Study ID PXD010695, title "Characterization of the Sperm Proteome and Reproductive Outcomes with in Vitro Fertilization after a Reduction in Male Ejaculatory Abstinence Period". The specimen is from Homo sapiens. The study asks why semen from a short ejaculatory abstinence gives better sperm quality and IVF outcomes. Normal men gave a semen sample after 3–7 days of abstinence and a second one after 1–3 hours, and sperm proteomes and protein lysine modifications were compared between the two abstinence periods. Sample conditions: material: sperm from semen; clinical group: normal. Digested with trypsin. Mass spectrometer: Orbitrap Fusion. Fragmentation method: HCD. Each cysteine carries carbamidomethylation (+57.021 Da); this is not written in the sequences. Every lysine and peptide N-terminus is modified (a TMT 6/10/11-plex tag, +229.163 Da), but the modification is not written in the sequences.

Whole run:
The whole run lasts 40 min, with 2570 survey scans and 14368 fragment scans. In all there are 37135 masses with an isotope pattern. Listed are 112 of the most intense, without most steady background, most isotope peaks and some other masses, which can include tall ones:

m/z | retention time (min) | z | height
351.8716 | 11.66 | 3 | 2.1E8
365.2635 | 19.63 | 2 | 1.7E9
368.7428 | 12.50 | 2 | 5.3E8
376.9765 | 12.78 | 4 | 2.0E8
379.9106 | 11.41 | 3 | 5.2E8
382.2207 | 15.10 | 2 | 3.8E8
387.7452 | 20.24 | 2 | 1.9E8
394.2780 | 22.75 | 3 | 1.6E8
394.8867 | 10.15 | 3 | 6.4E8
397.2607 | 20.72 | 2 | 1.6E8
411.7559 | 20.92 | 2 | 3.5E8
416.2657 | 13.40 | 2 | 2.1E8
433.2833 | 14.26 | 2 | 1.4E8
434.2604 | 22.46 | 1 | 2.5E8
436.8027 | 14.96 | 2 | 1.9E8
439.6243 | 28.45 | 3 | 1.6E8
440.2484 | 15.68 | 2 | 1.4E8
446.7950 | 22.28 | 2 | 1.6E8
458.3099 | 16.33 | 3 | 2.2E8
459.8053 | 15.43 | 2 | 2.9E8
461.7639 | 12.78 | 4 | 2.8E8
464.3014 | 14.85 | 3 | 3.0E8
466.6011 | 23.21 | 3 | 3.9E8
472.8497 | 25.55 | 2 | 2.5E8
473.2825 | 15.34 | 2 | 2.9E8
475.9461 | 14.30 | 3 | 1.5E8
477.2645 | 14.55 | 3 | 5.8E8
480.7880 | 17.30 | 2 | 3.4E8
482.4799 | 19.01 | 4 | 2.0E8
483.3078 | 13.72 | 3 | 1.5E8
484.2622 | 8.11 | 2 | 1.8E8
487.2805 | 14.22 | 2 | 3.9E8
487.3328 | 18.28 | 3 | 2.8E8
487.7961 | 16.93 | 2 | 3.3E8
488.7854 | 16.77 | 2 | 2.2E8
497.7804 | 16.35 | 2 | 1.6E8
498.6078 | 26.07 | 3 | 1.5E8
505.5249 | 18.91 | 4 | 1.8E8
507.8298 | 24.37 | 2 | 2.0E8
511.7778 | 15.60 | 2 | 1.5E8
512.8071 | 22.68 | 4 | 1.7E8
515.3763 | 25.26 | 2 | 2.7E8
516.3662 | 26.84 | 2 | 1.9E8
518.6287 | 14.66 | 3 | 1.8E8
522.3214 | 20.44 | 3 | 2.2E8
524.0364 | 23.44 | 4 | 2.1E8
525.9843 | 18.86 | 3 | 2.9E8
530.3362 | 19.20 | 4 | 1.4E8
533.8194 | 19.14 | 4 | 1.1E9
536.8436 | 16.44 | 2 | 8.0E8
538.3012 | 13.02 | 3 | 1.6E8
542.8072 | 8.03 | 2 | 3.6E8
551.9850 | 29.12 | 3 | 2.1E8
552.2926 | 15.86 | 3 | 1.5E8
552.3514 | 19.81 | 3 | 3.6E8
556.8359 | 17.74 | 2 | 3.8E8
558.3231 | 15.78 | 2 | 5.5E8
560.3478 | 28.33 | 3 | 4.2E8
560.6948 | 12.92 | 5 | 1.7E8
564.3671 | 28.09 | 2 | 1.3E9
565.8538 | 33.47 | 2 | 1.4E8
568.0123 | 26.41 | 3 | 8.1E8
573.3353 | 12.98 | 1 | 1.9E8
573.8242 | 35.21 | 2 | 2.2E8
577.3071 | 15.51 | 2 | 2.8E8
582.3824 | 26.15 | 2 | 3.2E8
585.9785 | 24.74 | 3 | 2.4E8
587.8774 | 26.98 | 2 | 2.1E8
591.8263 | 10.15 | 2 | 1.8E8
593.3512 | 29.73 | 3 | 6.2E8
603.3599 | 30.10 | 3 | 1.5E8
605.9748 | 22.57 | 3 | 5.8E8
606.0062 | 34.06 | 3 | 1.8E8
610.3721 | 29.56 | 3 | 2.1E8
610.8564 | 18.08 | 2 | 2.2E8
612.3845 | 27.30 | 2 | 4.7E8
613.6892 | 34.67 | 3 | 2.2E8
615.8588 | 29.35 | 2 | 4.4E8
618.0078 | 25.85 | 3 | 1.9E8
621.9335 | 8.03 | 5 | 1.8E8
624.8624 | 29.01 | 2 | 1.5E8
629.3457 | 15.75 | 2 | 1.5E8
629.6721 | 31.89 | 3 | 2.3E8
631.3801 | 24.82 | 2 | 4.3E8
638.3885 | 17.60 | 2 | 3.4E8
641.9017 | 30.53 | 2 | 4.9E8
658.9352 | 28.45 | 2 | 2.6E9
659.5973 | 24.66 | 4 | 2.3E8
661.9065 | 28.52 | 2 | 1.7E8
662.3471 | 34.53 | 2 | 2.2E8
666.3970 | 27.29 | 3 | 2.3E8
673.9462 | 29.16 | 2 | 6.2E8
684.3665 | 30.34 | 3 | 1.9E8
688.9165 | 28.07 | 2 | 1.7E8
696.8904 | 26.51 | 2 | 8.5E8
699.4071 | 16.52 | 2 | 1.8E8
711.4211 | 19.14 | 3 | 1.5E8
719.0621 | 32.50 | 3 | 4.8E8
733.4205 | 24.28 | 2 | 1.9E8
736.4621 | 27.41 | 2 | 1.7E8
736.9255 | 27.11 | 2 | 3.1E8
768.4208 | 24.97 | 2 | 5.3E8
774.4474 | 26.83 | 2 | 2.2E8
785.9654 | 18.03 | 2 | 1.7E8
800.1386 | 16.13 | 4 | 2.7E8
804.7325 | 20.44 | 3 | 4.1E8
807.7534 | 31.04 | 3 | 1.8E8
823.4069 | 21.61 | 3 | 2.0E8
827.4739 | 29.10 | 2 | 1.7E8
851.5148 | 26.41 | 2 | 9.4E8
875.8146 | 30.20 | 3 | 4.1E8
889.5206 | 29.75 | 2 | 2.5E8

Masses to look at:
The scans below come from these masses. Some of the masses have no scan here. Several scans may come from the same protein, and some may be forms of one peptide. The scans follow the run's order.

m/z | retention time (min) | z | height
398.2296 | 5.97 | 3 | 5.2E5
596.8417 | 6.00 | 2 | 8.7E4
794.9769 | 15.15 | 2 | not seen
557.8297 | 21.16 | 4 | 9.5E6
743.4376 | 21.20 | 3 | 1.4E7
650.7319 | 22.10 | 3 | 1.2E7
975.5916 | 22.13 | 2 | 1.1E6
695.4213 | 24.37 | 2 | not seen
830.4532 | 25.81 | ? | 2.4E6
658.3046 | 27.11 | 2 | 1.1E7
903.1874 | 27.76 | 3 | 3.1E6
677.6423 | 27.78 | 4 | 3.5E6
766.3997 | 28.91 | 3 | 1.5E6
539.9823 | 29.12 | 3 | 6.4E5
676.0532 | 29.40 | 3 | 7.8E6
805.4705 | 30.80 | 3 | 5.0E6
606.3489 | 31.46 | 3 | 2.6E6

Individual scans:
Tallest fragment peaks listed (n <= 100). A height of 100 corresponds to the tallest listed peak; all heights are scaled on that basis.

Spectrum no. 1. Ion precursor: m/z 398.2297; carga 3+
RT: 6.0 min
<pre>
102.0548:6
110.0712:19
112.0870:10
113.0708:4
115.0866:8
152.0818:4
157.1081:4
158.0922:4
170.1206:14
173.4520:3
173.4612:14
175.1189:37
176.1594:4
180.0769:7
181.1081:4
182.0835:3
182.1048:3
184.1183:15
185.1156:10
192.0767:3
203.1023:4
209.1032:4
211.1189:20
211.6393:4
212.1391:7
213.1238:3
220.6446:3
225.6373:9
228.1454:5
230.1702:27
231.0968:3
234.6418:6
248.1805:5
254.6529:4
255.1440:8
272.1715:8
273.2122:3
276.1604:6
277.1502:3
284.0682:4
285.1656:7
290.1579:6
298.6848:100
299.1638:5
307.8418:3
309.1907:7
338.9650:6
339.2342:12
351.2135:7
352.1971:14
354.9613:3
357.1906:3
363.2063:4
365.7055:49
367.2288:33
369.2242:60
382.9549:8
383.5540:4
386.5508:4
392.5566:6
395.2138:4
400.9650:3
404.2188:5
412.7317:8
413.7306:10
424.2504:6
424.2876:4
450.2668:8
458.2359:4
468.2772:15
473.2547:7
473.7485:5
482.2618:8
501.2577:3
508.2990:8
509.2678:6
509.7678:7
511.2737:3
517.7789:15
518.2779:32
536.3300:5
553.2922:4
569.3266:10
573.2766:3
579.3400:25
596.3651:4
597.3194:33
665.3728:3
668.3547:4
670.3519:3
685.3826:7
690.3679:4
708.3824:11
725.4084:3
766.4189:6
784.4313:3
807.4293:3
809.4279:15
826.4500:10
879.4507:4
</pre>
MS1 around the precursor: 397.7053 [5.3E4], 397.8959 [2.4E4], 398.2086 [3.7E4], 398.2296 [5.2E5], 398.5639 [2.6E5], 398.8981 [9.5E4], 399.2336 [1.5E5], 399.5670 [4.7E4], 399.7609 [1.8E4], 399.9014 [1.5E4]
Labelled peaks: 175.12 y1, 272.17 y2, 369.22 y3, 185.12 y3++, 596.37 y5, 298.68 y5++, 725.41 y6, 363.21 y6++, 826.45 y7, 413.73 y7++, 367.23 b1, 184.12 b1++, 468.28 b2, 234.64 b2++, 597.32 b3, 299.16 b3++, 668.35 b4, 412.73 b5++, 157.11 y1-H2O, 158.09 y1-NH3, 255.14 y2-NH3, 351.21 y3-H2O, 352.20 y3-NH3, 508.30 y4-NH3, 254.65 y4-NH3++, 579.34 y5-NH3, 708.38 y6-NH3, 809.43 y7-NH3, 450.27 b2-H2O, 225.64 b2-H2O++, 290.16 b3-H2O++, 807.43 b5-NH3, 404.22 b5-NH3++, 339.23 a1, 569.33 a3, 392.56 p-NH3+++, 203.10 int(TE-CO), 228.15 int(AR), 231.10 int(TE), 357.19 int(EAR), 458.24 int(TEAR), 102.05 Imm-E, 110.07 Imm-H, 112.09 Imm-R-NH3, 230.17 intact tag
Peptide matches: {"HTEARPPR": 0.99}
Source protein: Coronin-7 (CORO7, P57737)

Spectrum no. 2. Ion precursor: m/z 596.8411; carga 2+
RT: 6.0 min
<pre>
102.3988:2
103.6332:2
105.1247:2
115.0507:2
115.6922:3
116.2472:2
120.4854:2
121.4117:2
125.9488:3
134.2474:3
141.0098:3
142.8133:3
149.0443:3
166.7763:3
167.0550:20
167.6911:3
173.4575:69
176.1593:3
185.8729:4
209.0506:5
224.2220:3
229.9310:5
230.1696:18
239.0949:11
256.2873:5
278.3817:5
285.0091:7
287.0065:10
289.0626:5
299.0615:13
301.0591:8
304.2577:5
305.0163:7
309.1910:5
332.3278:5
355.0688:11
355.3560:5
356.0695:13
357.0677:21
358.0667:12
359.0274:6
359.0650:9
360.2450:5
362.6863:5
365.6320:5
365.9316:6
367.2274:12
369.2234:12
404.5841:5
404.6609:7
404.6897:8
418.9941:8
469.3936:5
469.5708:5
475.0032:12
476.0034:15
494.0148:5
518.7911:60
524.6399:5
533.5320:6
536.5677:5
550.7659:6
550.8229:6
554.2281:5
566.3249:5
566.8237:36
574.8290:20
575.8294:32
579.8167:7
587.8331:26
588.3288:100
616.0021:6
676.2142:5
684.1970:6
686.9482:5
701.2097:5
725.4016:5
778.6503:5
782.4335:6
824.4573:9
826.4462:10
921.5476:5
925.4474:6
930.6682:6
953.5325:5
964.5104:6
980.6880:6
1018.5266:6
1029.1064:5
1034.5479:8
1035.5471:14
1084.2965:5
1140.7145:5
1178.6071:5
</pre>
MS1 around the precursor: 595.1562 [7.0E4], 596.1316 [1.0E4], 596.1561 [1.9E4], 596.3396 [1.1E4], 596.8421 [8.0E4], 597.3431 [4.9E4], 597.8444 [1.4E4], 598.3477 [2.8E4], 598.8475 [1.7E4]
The same neutral mass as scan 1, at another charge and at about the same time. The peaks in common include that scan's b1, y3, y6 and y7.
Labelled peaks: 369.22 y3, 725.40 y6, 826.45 y7, 367.23 b1, 824.46 b5, 587.83 p-H2O++, 588.33 p-NH3++, 230.17 intact tag
Peptide matches: {"HTEARPPR": 0.80}
Source protein: Coronin-7 (CORO7, P57737), if the peptide is right

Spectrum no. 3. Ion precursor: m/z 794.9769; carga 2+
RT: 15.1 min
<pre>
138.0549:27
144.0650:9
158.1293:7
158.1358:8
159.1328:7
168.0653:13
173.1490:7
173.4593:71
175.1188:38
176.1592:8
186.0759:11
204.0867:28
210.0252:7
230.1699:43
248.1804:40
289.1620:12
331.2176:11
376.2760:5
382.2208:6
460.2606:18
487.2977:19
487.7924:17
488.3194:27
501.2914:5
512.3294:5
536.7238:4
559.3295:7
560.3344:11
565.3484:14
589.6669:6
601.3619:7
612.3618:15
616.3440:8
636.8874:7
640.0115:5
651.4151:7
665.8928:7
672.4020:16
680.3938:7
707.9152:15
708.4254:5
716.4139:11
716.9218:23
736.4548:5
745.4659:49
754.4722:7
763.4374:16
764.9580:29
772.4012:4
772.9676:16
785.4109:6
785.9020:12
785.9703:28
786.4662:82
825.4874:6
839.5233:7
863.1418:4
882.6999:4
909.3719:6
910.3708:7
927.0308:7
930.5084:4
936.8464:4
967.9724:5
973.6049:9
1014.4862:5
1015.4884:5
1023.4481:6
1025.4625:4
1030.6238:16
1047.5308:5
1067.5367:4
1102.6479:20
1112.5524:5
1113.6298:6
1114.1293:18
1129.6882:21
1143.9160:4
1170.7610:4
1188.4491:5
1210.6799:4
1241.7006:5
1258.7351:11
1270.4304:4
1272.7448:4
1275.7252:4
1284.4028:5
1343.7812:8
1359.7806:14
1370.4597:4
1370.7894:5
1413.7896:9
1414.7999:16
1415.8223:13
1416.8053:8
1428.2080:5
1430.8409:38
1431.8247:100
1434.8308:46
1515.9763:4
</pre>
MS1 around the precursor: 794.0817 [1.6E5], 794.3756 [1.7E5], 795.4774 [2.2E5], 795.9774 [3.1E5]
Labelled peaks: 175.12 y1, 487.30 y5, 1030.62 y8, 1129.69 y9, 565.35 y9++, 1258.74 y10, 331.22 b1, 460.26 b2, 559.33 b3, 616.34 b4, 973.60 b5, 1102.65 b6, 601.36 b7++, 1272.74 b8, 636.89 b8++, 1343.78 b9, 672.40 b9++, 707.92 b10++, 1241.70 y10-NH3, 785.97 p-H2O++, 786.47 p-NH3++, 230.17 intact tag
Peptide matches: {"TEVGKEVAAAR": 0.99}
Source protein: DCC-interacting protein 13-beta (APPL2, Q8NEU8)

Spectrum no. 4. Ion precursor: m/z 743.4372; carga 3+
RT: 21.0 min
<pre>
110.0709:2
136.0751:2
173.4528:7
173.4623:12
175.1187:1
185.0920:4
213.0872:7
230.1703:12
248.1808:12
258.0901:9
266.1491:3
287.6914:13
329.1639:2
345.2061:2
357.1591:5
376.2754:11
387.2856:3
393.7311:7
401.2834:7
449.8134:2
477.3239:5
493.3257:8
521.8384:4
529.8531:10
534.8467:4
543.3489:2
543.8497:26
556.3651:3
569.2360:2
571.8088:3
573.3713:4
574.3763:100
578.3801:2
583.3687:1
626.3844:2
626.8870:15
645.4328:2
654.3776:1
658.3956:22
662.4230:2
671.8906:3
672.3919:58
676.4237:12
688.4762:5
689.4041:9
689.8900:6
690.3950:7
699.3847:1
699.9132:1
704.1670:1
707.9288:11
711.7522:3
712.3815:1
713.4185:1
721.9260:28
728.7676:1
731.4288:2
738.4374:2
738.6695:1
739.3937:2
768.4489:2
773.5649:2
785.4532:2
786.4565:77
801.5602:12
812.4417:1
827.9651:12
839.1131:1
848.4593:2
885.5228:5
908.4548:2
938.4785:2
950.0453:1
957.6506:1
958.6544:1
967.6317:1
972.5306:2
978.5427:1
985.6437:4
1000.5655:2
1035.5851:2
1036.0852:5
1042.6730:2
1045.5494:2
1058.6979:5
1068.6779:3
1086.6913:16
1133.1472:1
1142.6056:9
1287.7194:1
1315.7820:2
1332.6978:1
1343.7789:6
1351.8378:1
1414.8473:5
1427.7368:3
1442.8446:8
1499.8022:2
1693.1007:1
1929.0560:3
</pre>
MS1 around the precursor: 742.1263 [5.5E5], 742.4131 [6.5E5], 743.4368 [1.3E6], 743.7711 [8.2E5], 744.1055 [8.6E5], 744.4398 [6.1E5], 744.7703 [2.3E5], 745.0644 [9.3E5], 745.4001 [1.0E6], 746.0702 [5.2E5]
Labelled peaks: 376.28 y1, 477.32 y2, 574.38 y3, 287.69 y3++, 689.40 y4, 345.21 y4++, 786.46 y5, 393.73 y5++, 885.52 y6, 1045.55 y7, 1142.61 y8, 571.81 y8++, 1427.74 y11, 688.48 b2, 801.56 b3, 401.28 b3++, 449.81 b4++, 985.64 b5, 493.33 b5++, 1086.69 b6, 543.85 b6++, 1343.78 b8, 672.39 b8++, 1442.84 b9, 721.93 b9++, 827.97 b11++, 556.37 y3-H2O, 768.45 y5-H2O, 967.63 b5-H2O, 1068.68 b6-H2O, 534.85 b6-H2O++, 583.37 b7-H2O++, 713.42 b9-NH3++, 773.56 a3, 957.65 a5, 1058.70 a6, 1315.78 a8, 1414.85 a9, 185.09 int(PS), 213.09 int(PD), 258.09 int(PC), 357.16 int(PCV), 569.24 int(PCVPD), 230.17 intact tag, 958.65 a5 isotope
Peptide matches: {"TKLPSTPCVPDPTK": 0.99}
Source protein: Axonemal dynein light intermediate polypeptide 1 (DNALI1, O14645)

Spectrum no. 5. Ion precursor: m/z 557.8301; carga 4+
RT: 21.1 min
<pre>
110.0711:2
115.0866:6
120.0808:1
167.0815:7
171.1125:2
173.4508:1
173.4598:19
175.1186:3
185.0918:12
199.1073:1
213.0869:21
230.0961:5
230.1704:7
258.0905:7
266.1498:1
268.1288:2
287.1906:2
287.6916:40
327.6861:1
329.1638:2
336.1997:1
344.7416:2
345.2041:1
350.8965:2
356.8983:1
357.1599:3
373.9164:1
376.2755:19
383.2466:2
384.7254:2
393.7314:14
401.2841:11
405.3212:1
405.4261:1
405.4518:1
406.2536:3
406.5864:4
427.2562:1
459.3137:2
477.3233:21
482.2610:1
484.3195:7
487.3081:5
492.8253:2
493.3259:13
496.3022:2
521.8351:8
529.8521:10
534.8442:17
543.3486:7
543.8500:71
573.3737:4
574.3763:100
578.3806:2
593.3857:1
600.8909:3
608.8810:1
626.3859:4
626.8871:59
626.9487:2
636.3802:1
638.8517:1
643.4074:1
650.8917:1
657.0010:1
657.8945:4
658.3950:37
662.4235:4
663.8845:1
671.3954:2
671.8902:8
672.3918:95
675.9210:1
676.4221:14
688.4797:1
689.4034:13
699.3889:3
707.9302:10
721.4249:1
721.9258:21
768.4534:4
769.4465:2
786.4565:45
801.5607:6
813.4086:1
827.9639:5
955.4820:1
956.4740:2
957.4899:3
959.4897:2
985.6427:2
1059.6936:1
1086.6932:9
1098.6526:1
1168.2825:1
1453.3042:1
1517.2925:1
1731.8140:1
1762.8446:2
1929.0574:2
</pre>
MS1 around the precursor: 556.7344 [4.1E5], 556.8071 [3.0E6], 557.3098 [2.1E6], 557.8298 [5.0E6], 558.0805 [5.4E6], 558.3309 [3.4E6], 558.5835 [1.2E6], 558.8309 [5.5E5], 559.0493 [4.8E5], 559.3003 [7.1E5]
The same neutral mass as scan 4, at another charge and at about the same time. The peaks in common include scan 4's y1, y2, y3, y3++, y4, y4++, y5 and y5++.
Labelled peaks: 376.28 y1, 477.32 y2, 574.38 y3, 287.69 y3++, 689.40 y4, 345.20 y4++, 786.46 y5, 393.73 y5++, 688.48 b2, 344.74 b2++, 801.56 b3, 401.28 b3++, 985.64 b5, 493.33 b5++, 1086.69 b6, 543.85 b6++, 672.39 b8++, 721.93 b9++, 827.96 b11++, 459.31 y2-H2O, 671.40 y4-H2O, 336.20 y4-H2O++, 384.73 y5-H2O++, 484.32 b5-H2O++, 534.84 b6-H2O++, 663.88 b8-NH3++, 167.08 int(PS-H2O), 171.11 int(TP-CO), 185.09 int(PS), 199.11 int(TP), 213.09 int(PD), 230.10 int(PC-CO), 258.09 int(PC), 357.16 int(PCV), 230.17 intact tag
Peptide matches: {"TKLPSTPCVPDPTK": 0.99}
Source protein: Axonemal dynein light intermediate polypeptide 1 (DNALI1, O14645)

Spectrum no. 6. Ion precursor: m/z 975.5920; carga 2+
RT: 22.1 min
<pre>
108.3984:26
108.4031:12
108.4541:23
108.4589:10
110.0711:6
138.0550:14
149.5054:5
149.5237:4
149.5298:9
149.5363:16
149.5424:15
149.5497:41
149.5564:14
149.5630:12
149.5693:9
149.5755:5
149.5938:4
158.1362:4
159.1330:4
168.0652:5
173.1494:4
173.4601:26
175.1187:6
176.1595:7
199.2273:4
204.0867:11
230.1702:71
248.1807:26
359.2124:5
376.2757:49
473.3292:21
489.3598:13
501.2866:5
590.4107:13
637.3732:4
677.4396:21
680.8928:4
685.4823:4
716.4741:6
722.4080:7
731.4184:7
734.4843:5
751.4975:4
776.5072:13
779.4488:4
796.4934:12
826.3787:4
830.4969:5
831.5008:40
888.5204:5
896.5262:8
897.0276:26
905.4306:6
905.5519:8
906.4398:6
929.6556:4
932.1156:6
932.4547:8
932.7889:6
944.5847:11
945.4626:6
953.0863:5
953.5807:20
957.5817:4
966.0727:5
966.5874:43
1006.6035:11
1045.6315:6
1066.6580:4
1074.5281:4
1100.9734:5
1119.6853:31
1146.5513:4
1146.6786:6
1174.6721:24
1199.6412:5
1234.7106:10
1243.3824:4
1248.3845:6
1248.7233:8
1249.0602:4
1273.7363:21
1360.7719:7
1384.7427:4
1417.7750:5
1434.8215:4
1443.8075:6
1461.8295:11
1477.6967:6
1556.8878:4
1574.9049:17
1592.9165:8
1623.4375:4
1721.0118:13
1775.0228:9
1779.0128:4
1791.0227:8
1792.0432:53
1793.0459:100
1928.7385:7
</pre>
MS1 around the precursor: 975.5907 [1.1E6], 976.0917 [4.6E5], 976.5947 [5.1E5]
Labelled peaks: 376.28 y1, 489.36 y2, 590.41 y3, 677.44 y4, 776.51 y5, 905.55 y6, 1006.60 y7, 1119.69 y8, 1234.71 y9, 796.49 y10++, 359.21 b1, 716.47 b2, 831.50 b3, 944.58 b4, 1045.63 b5, 1174.67 b6, 1273.74 b7, 637.37 b7++, 1360.77 b8, 680.89 b8++, 1461.83 b9, 731.42 b9++, 1574.90 b10, 888.52 y6-NH3, 1443.81 b9-H2O, 722.41 b9-H2O++, 1556.89 b10-H2O, 779.45 b10-NH3++, 1146.68 a6, 966.59 p-H2O++, 230.17 intact tag
Peptide matches: {"EKDLTEVSTLK": 0.99}
Source protein: DCC-interacting protein 13-beta (APPL2, Q8NEU8)

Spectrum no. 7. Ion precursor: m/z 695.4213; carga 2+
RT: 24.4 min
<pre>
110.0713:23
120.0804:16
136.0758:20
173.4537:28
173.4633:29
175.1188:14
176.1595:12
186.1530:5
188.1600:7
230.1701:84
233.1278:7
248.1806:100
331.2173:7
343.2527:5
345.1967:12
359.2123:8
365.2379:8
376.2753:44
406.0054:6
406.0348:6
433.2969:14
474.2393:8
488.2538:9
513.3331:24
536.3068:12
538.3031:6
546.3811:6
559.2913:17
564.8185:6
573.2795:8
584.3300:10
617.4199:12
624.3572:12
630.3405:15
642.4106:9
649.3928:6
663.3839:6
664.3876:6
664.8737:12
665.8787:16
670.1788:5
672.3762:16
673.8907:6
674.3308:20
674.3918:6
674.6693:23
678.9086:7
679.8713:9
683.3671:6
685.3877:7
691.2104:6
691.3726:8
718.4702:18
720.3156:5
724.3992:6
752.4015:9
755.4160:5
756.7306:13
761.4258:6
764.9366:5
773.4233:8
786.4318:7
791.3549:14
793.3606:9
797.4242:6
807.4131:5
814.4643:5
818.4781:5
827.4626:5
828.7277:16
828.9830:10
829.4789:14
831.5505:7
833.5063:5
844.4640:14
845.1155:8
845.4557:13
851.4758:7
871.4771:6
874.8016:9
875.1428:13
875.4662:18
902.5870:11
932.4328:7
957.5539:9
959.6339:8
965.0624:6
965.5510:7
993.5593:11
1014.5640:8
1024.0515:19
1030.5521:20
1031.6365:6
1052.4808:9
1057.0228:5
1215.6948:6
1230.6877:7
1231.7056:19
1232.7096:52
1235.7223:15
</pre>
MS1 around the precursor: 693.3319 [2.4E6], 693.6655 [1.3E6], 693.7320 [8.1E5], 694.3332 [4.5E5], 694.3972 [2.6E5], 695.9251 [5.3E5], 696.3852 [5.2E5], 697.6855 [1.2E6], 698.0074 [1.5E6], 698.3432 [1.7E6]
Labelled peaks: 376.28 y1, 433.30 y2, 546.38 y3, 617.42 y4, 718.47 y5, 831.55 y6, 902.59 y7, 1031.64 y8, 359.21 b1, 488.25 b2, 559.29 b3, 672.38 b4, 773.42 b5, 844.46 b6, 957.55 b7, 1014.56 b8, 755.42 b5-H2O, 331.22 a1, 230.17 intact tag
Peptide matches: {"EEALTALGK": 0.99}
Source protein: Polyamine deacetylase HDAC10 (HDAC10, Q969S8)

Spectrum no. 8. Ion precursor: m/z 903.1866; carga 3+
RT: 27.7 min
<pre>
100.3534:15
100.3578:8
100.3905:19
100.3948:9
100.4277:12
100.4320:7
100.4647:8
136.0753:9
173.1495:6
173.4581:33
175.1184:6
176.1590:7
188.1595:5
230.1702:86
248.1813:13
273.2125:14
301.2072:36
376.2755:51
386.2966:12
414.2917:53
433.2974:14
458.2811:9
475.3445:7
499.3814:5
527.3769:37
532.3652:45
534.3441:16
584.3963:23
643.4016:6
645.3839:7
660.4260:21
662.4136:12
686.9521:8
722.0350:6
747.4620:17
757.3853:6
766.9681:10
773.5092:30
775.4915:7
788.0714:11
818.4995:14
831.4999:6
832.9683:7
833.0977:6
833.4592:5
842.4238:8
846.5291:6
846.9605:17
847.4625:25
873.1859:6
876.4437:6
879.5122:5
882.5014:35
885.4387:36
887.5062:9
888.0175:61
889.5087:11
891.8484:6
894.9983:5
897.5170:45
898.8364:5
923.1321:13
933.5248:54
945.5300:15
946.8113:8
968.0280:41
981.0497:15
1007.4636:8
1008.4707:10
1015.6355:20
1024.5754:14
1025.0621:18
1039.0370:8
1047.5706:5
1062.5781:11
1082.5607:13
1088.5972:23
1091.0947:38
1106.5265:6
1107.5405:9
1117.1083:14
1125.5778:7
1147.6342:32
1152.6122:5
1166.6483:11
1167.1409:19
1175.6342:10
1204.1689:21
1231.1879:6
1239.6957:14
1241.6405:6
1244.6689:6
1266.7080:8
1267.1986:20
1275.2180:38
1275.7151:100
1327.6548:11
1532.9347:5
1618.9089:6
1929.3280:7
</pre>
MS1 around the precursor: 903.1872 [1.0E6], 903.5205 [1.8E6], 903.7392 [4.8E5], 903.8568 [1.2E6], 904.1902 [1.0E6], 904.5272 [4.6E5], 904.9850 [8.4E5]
Labelled peaks: 376.28 y1, 475.34 y2, 532.37 y3, 660.43 y4, 773.51 y5, 1015.64 y7, 686.95 y8++, 1532.93 y9, 766.97 y9++, 888.02 y11++, 945.53 y12++, 981.05 y13++, 1062.58 y14++, 1091.09 y15++, 1147.63 y16++, 1204.17 y17++, 301.21 b1, 414.29 b2, 527.38 b3, 584.40 b4, 747.46 b5, 818.50 b6, 933.52 b7, 1047.57 b8, 1175.63 b9, 846.96 b11++, 968.03 b13++, 1024.58 b14++, 1088.60 b15++, 1117.11 b16++, 1166.65 b17++, 643.40 y4-NH3, 879.51 y11-NH3++, 895.00 b12-NH3++, 273.21 a1, 386.30 a2, 499.38 a3, 897.52 p-NH3+++, 136.08 Imm-Y, 230.17 intact tag, 847.46 b11++ isotope, 1167.14 b17++ isotope
Peptide matches: {"ALLGYADNQCKLELQGVK": 0.99}
Source protein: Glyoxalase domain-containing protein 4 (GLOD4, Q9HC38)

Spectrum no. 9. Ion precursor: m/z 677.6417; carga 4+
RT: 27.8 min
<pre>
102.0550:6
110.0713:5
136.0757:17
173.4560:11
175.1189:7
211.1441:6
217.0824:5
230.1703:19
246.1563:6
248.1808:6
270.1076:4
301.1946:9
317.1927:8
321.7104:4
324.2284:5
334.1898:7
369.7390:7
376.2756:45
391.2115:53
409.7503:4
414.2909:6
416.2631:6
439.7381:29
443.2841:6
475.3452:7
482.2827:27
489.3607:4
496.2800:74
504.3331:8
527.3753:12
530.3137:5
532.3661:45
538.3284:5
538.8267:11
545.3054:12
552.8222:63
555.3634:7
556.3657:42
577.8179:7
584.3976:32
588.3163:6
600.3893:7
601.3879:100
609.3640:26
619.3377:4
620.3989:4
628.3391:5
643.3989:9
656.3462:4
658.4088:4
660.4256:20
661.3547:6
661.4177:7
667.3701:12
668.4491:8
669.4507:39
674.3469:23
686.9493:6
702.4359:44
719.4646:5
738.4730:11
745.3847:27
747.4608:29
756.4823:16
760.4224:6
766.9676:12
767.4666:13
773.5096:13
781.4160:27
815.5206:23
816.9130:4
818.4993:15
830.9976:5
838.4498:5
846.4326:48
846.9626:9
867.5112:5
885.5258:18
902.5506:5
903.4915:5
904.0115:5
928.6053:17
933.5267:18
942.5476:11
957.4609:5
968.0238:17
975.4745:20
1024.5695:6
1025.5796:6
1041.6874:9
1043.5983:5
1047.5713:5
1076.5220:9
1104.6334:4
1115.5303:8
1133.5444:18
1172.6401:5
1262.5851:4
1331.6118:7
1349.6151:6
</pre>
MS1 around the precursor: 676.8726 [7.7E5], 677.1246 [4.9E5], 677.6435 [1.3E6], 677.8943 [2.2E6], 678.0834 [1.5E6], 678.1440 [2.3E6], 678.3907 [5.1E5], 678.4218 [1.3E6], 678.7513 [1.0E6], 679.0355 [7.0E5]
The same neutral mass as scan 8, in a different charge state and at about the same time. Recurring here: scan 8's b14++, y1, y2, y3, y4, y5, y8++ and y9++.
Labelled peaks: 376.28 y1, 475.35 y2, 532.37 y3, 660.43 y4, 773.51 y5, 902.55 y6, 686.95 y8++, 766.97 y9++, 831.00 y10++, 414.29 b2, 527.38 b3, 584.40 b4, 747.46 b5, 818.50 b6, 933.53 b7, 1047.57 b8, 846.96 b11++, 968.02 b13++, 1024.57 b14++, 643.40 y4-NH3, 756.48 y5-NH3, 885.53 y6-NH3, 838.45 b11-NH3++, 719.46 a5, 600.39 int(KLE), 760.42 int(CKLE), 102.06 Imm-E, 136.08 Imm-Y, 230.17 intact tag, 767.47 y9++ isotope
Peptide matches: {"ALLGYADNQCKLELQGVK": 0.99}
Source protein: Glyoxalase domain-containing protein 4 (GLOD4, Q9HC38)

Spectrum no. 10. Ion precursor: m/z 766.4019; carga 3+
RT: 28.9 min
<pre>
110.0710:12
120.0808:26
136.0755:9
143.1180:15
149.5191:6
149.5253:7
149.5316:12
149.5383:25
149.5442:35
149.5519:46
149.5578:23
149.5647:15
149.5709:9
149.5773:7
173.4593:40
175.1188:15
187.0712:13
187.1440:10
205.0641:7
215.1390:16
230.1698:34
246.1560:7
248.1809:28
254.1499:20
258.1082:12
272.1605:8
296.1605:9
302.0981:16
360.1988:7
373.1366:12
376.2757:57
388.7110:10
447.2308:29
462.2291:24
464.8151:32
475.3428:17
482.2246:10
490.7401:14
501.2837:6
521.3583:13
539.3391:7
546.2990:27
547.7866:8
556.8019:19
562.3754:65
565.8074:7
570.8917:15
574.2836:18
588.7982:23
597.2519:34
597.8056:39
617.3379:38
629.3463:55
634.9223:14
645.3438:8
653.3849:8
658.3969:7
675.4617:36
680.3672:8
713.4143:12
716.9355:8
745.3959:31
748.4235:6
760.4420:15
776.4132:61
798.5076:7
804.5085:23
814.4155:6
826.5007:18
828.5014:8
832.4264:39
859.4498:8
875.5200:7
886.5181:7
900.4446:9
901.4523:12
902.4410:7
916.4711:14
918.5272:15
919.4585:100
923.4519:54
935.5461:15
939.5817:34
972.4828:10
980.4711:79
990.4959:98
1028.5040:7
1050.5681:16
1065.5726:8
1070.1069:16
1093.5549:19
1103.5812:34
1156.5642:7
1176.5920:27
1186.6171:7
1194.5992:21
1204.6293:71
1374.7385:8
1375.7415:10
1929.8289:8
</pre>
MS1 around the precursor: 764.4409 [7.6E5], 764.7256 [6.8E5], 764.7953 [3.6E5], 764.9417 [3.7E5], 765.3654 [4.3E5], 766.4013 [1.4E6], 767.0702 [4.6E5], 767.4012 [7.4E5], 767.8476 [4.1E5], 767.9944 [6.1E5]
Labelled peaks: 175.12 y1, 246.16 y2, 360.20 y3, 447.23 y4, 546.30 y5, 617.34 y6, 745.40 y7, 832.43 y8, 919.46 y9, 990.50 y10, 1103.58 y11, 1204.63 y12, 1374.74 y14, 629.35 b4, 776.41 b5, 923.45 b6, 980.47 b7, 1093.55 b8, 1194.60 b9, 814.42 y8-H2O, 901.45 y9-H2O, 902.44 y9-NH3, 972.48 y10-H2O, 1186.62 y12-H2O, 859.45 b6-CH4SO, 916.47 b7-CH4SO, 1176.59 b9-H2O, 748.42 a5, 187.14 int(IT-CO), 205.06 int(M[Oxidation]G), 215.14 int(IT), 254.15 int(GIT-H2O), 272.16 int(GIT), 120.08 Imm-F, 230.17 intact tag, 1375.74 y14 isotope
Peptide matches: {"LGNDFM[Oxidation]GITLASSQAVSNAR": 0.99}
Source protein: Glyoxalase domain-containing protein 4 (GLOD4, Q9HC38)

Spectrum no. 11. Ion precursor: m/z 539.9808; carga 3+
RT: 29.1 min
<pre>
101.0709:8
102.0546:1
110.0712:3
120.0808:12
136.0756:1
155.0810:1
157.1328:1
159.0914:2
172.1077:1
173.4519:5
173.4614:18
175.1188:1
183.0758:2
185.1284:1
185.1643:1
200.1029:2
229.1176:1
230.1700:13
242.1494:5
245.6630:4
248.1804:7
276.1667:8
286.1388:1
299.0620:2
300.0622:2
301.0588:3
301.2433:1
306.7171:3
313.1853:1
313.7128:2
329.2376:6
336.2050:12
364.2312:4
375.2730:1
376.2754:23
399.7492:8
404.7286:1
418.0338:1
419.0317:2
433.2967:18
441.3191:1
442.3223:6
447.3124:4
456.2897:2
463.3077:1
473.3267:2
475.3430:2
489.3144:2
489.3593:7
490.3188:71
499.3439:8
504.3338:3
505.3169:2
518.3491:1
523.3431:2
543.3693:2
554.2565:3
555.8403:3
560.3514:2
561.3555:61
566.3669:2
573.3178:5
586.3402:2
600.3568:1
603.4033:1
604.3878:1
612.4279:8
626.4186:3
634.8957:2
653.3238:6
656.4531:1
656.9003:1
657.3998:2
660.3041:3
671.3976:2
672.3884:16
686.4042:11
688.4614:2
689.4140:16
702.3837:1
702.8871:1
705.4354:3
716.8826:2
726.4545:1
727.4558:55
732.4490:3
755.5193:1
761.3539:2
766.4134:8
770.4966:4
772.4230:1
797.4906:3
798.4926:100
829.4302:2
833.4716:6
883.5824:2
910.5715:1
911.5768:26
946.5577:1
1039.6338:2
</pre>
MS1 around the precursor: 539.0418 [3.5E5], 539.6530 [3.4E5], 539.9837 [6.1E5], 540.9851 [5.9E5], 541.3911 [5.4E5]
Labelled peaks: none made
Peptide matches: unidentified

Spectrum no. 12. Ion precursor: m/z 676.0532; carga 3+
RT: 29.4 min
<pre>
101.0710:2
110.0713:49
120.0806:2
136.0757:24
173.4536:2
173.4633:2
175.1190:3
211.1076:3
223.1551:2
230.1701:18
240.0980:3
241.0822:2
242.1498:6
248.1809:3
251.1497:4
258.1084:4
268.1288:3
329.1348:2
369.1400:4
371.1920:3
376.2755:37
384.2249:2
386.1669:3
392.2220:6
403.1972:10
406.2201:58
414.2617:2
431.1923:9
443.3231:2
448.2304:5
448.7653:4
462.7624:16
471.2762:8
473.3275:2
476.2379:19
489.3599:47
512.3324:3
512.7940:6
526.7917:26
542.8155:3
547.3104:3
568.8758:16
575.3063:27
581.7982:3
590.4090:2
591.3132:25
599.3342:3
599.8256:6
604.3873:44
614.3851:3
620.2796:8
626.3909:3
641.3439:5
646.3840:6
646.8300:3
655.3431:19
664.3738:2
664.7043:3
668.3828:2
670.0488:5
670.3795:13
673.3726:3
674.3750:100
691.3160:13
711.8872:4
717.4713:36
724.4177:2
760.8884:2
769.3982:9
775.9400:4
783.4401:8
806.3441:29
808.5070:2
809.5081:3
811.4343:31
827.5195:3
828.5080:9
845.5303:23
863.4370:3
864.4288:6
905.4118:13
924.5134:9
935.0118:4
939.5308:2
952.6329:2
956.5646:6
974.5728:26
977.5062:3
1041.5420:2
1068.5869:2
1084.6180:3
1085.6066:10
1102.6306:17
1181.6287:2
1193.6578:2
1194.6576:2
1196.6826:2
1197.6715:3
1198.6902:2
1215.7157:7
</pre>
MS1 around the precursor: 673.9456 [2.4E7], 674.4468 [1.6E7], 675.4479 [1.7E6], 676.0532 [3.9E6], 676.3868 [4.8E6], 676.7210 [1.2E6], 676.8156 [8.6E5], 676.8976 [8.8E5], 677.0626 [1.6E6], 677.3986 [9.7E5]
Labelled peaks: 376.28 y1, 489.36 y2, 604.39 y3, 717.47 y4, 845.53 y5, 974.57 y6, 1102.63 y7, 1215.72 y8, 476.24 b2, 575.31 b3, 674.38 b4, 811.43 b5, 406.22 b5++, 924.51 b6, 462.76 b6++, 526.79 b7++, 1181.63 b8, 591.31 b8++, 655.34 b9++, 711.89 b10++, 769.40 b11++, 827.52 y5-H2O, 828.51 y5-NH3, 414.26 y5-H2O++, 956.56 y6-H2O, 1084.62 y7-H2O, 1085.61 y7-NH3, 542.82 y7-H2O++, 1198.69 y8-NH3, 668.38 y9-NH3++, 646.83 b9-NH3++, 760.89 b11-NH3++, 547.31 a3, 646.38 a4, 783.44 a5, 670.05 p-H2O+++, 670.38 p-NH3+++, 223.16 int(HL-CO), 240.10 int(QE-H2O), 242.15 int(LQ), 251.15 int(HL), 258.11 int(QE), 371.19 int(LQE), 386.17 int(QEQ), 101.07 Imm-Q, 110.07 Imm-H, 230.17 intact tag
Peptide matches: {"MDVVHLQEQLDLK": 0.99}
Source protein: Axonemal dynein light intermediate polypeptide 1 (DNALI1, O14645)

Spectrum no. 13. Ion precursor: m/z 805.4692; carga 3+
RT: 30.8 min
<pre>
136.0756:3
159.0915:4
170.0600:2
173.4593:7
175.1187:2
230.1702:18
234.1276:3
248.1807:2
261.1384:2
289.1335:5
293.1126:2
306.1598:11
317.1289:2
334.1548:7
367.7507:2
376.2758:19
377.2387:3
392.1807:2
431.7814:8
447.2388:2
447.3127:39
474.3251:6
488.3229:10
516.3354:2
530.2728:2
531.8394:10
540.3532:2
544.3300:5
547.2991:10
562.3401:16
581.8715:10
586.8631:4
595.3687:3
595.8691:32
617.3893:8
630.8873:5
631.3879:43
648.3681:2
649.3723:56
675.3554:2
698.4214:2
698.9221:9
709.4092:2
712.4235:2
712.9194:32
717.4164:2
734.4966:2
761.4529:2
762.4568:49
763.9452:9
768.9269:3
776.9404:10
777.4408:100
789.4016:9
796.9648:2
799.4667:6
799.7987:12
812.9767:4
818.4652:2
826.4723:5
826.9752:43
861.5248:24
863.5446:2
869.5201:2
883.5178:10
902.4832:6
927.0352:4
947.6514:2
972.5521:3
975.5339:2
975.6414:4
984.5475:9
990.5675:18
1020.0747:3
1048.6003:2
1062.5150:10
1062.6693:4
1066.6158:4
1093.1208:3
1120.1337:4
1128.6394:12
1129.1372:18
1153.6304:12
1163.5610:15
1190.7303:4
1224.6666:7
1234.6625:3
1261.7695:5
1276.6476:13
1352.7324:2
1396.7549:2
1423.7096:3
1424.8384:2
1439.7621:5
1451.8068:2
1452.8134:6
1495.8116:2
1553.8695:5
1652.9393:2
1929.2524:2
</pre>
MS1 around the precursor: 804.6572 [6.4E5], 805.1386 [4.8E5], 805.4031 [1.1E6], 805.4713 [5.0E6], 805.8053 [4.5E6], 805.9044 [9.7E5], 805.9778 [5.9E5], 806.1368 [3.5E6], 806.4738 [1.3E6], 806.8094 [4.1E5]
Labelled peaks: 376.28 y1, 447.31 y2, 562.34 y3, 649.37 y4, 762.46 y5, 861.52 y6, 990.57 y7, 1153.63 y8, 1224.67 y9, 1352.73 y10, 1439.76 y11, 377.24 b1, 734.50 b2, 367.75 b2++, 431.78 b3++, 975.64 b4, 488.32 b4++, 1062.67 b5, 531.84 b5++, 1190.73 b6, 595.87 b6++, 1261.77 b7, 631.39 b7++, 1424.84 b8, 712.92 b8++, 1553.87 b9, 777.44 b9++, 1652.94 b10, 826.98 b10++, 883.52 b11++, 927.04 b12++, 984.55 b13++, 544.33 y3-H2O, 972.55 y7-H2O, 586.86 b6-H2O++, 768.93 b9-NH3++, 818.47 b10-NH3++, 975.53 b13-H2O++, 947.65 a4, 799.47 p-H2O+++, 799.80 p-NH3+++, 293.11 int(YE), 392.18 int(YEV), 136.08 Imm-Y, 230.17 intact tag
Peptide matches: {"FKQISQAYEVLSDAK": 0.99}
Source protein: DnaJ homolog subfamily A member 1 (DNAJA1, P31689)

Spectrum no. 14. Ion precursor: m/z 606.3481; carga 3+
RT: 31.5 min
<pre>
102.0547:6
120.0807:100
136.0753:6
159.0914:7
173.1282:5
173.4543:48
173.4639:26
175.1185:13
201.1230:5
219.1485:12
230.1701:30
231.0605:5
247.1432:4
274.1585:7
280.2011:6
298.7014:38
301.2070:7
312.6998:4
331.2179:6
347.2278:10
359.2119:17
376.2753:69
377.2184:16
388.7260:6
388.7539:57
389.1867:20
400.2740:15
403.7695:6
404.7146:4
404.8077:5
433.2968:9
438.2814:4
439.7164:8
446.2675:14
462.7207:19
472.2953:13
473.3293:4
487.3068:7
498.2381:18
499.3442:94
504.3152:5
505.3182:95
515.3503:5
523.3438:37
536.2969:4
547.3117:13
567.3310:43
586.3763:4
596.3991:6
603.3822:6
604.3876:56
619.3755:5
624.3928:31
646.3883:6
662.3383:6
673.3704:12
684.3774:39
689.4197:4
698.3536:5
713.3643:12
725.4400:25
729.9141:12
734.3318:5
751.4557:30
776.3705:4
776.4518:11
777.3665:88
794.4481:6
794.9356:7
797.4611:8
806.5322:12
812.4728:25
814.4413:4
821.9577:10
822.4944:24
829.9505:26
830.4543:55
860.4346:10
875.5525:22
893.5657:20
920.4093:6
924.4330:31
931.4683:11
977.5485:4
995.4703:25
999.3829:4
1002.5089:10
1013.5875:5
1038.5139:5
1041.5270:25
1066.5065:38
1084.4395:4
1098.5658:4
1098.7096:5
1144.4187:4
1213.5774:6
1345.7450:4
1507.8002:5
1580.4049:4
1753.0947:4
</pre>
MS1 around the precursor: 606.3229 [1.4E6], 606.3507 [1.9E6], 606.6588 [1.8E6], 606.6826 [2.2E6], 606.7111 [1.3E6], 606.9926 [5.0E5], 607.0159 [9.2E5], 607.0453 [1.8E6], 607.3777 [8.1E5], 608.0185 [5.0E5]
Labelled peaks: 175.12 y1, 388.75 y4++, 446.27 y5++, 567.33 y7++, 1345.75 y9, 673.37 y9++, 729.91 y10++, 359.21 b1, 472.30 b2, 684.38 b4, 797.46 b5, 1041.53 b7, 821.96 b10++, 515.35 y2-NH3, 646.39 y3-NH3, 331.22 a1, 102.05 Imm-E, 230.17 intact tag
Peptide matches: {"ELPDLEDLMKR": 0.99}
Source protein: Glyoxalase domain-containing protein 4 (GLOD4, Q9HC38)
Likely interfering peptide: AVM[Oxidation]DDFAAFVEK, 3+, precursor 606.32. Ions: 376.28 y1, 400.27 b2, 505.32 y2, 547.31 b3, 604.39 y3, 662.34 b4, 751.46 y4, 777.37 b5, 822.49 y5, 924.43 b6, 995.47 b7, 1066.51 b8, 1213.58 b9

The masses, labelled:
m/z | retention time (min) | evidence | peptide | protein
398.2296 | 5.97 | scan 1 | HTEARPPR | CORO7
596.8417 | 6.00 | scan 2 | HTEARPPR (uncertain) | CORO7, if the peptide is right
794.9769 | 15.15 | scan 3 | TEVGKEVAAAR | APPL2
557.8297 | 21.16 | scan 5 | TKLPSTPCVPDPTK | DNALI1
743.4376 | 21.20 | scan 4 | TKLPSTPCVPDPTK | DNALI1
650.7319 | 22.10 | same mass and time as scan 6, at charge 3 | EKDLTEVSTLK | APPL2
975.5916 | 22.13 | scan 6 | EKDLTEVSTLK | APPL2
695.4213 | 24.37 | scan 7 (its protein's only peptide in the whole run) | EEALTALGK | HDAC10 (rests on one peptide)
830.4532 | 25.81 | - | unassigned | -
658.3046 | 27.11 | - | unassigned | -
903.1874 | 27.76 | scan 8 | ALLGYADNQCKLELQGVK | GLOD4
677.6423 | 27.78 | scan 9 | ALLGYADNQCKLELQGVK | GLOD4
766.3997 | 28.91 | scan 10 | LGNDFM[Oxidation]GITLASSQAVSNAR | GLOD4
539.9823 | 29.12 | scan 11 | unassigned | -
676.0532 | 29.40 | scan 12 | MDVVHLQEQLDLK | DNALI1
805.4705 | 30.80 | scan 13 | FKQISQAYEVLSDAK | DNAJA1
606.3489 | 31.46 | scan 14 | ELPDLEDLMKR | GLOD4

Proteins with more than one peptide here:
- Scans 3 and 6: 2 peptides of DCC-interacting protein 13-beta (APPL2, Q8NEU8). These scans cover residues 120-130 and 161-171 of its 664 residues.
- Scans 4, 5 and 12: 2 peptides of Axonemal dynein light intermediate polypeptide 1 (DNALI1, O14645). These scans cover residues 50-63 and 97-109 of its 258 residues.
- Scans 8, 9, 10 and 14: 3 peptides of Glyoxalase domain-containing protein 4 (GLOD4, Q9HC38). These scans cover residues 97-116, 188-205 and 225-235 of its 313 residues.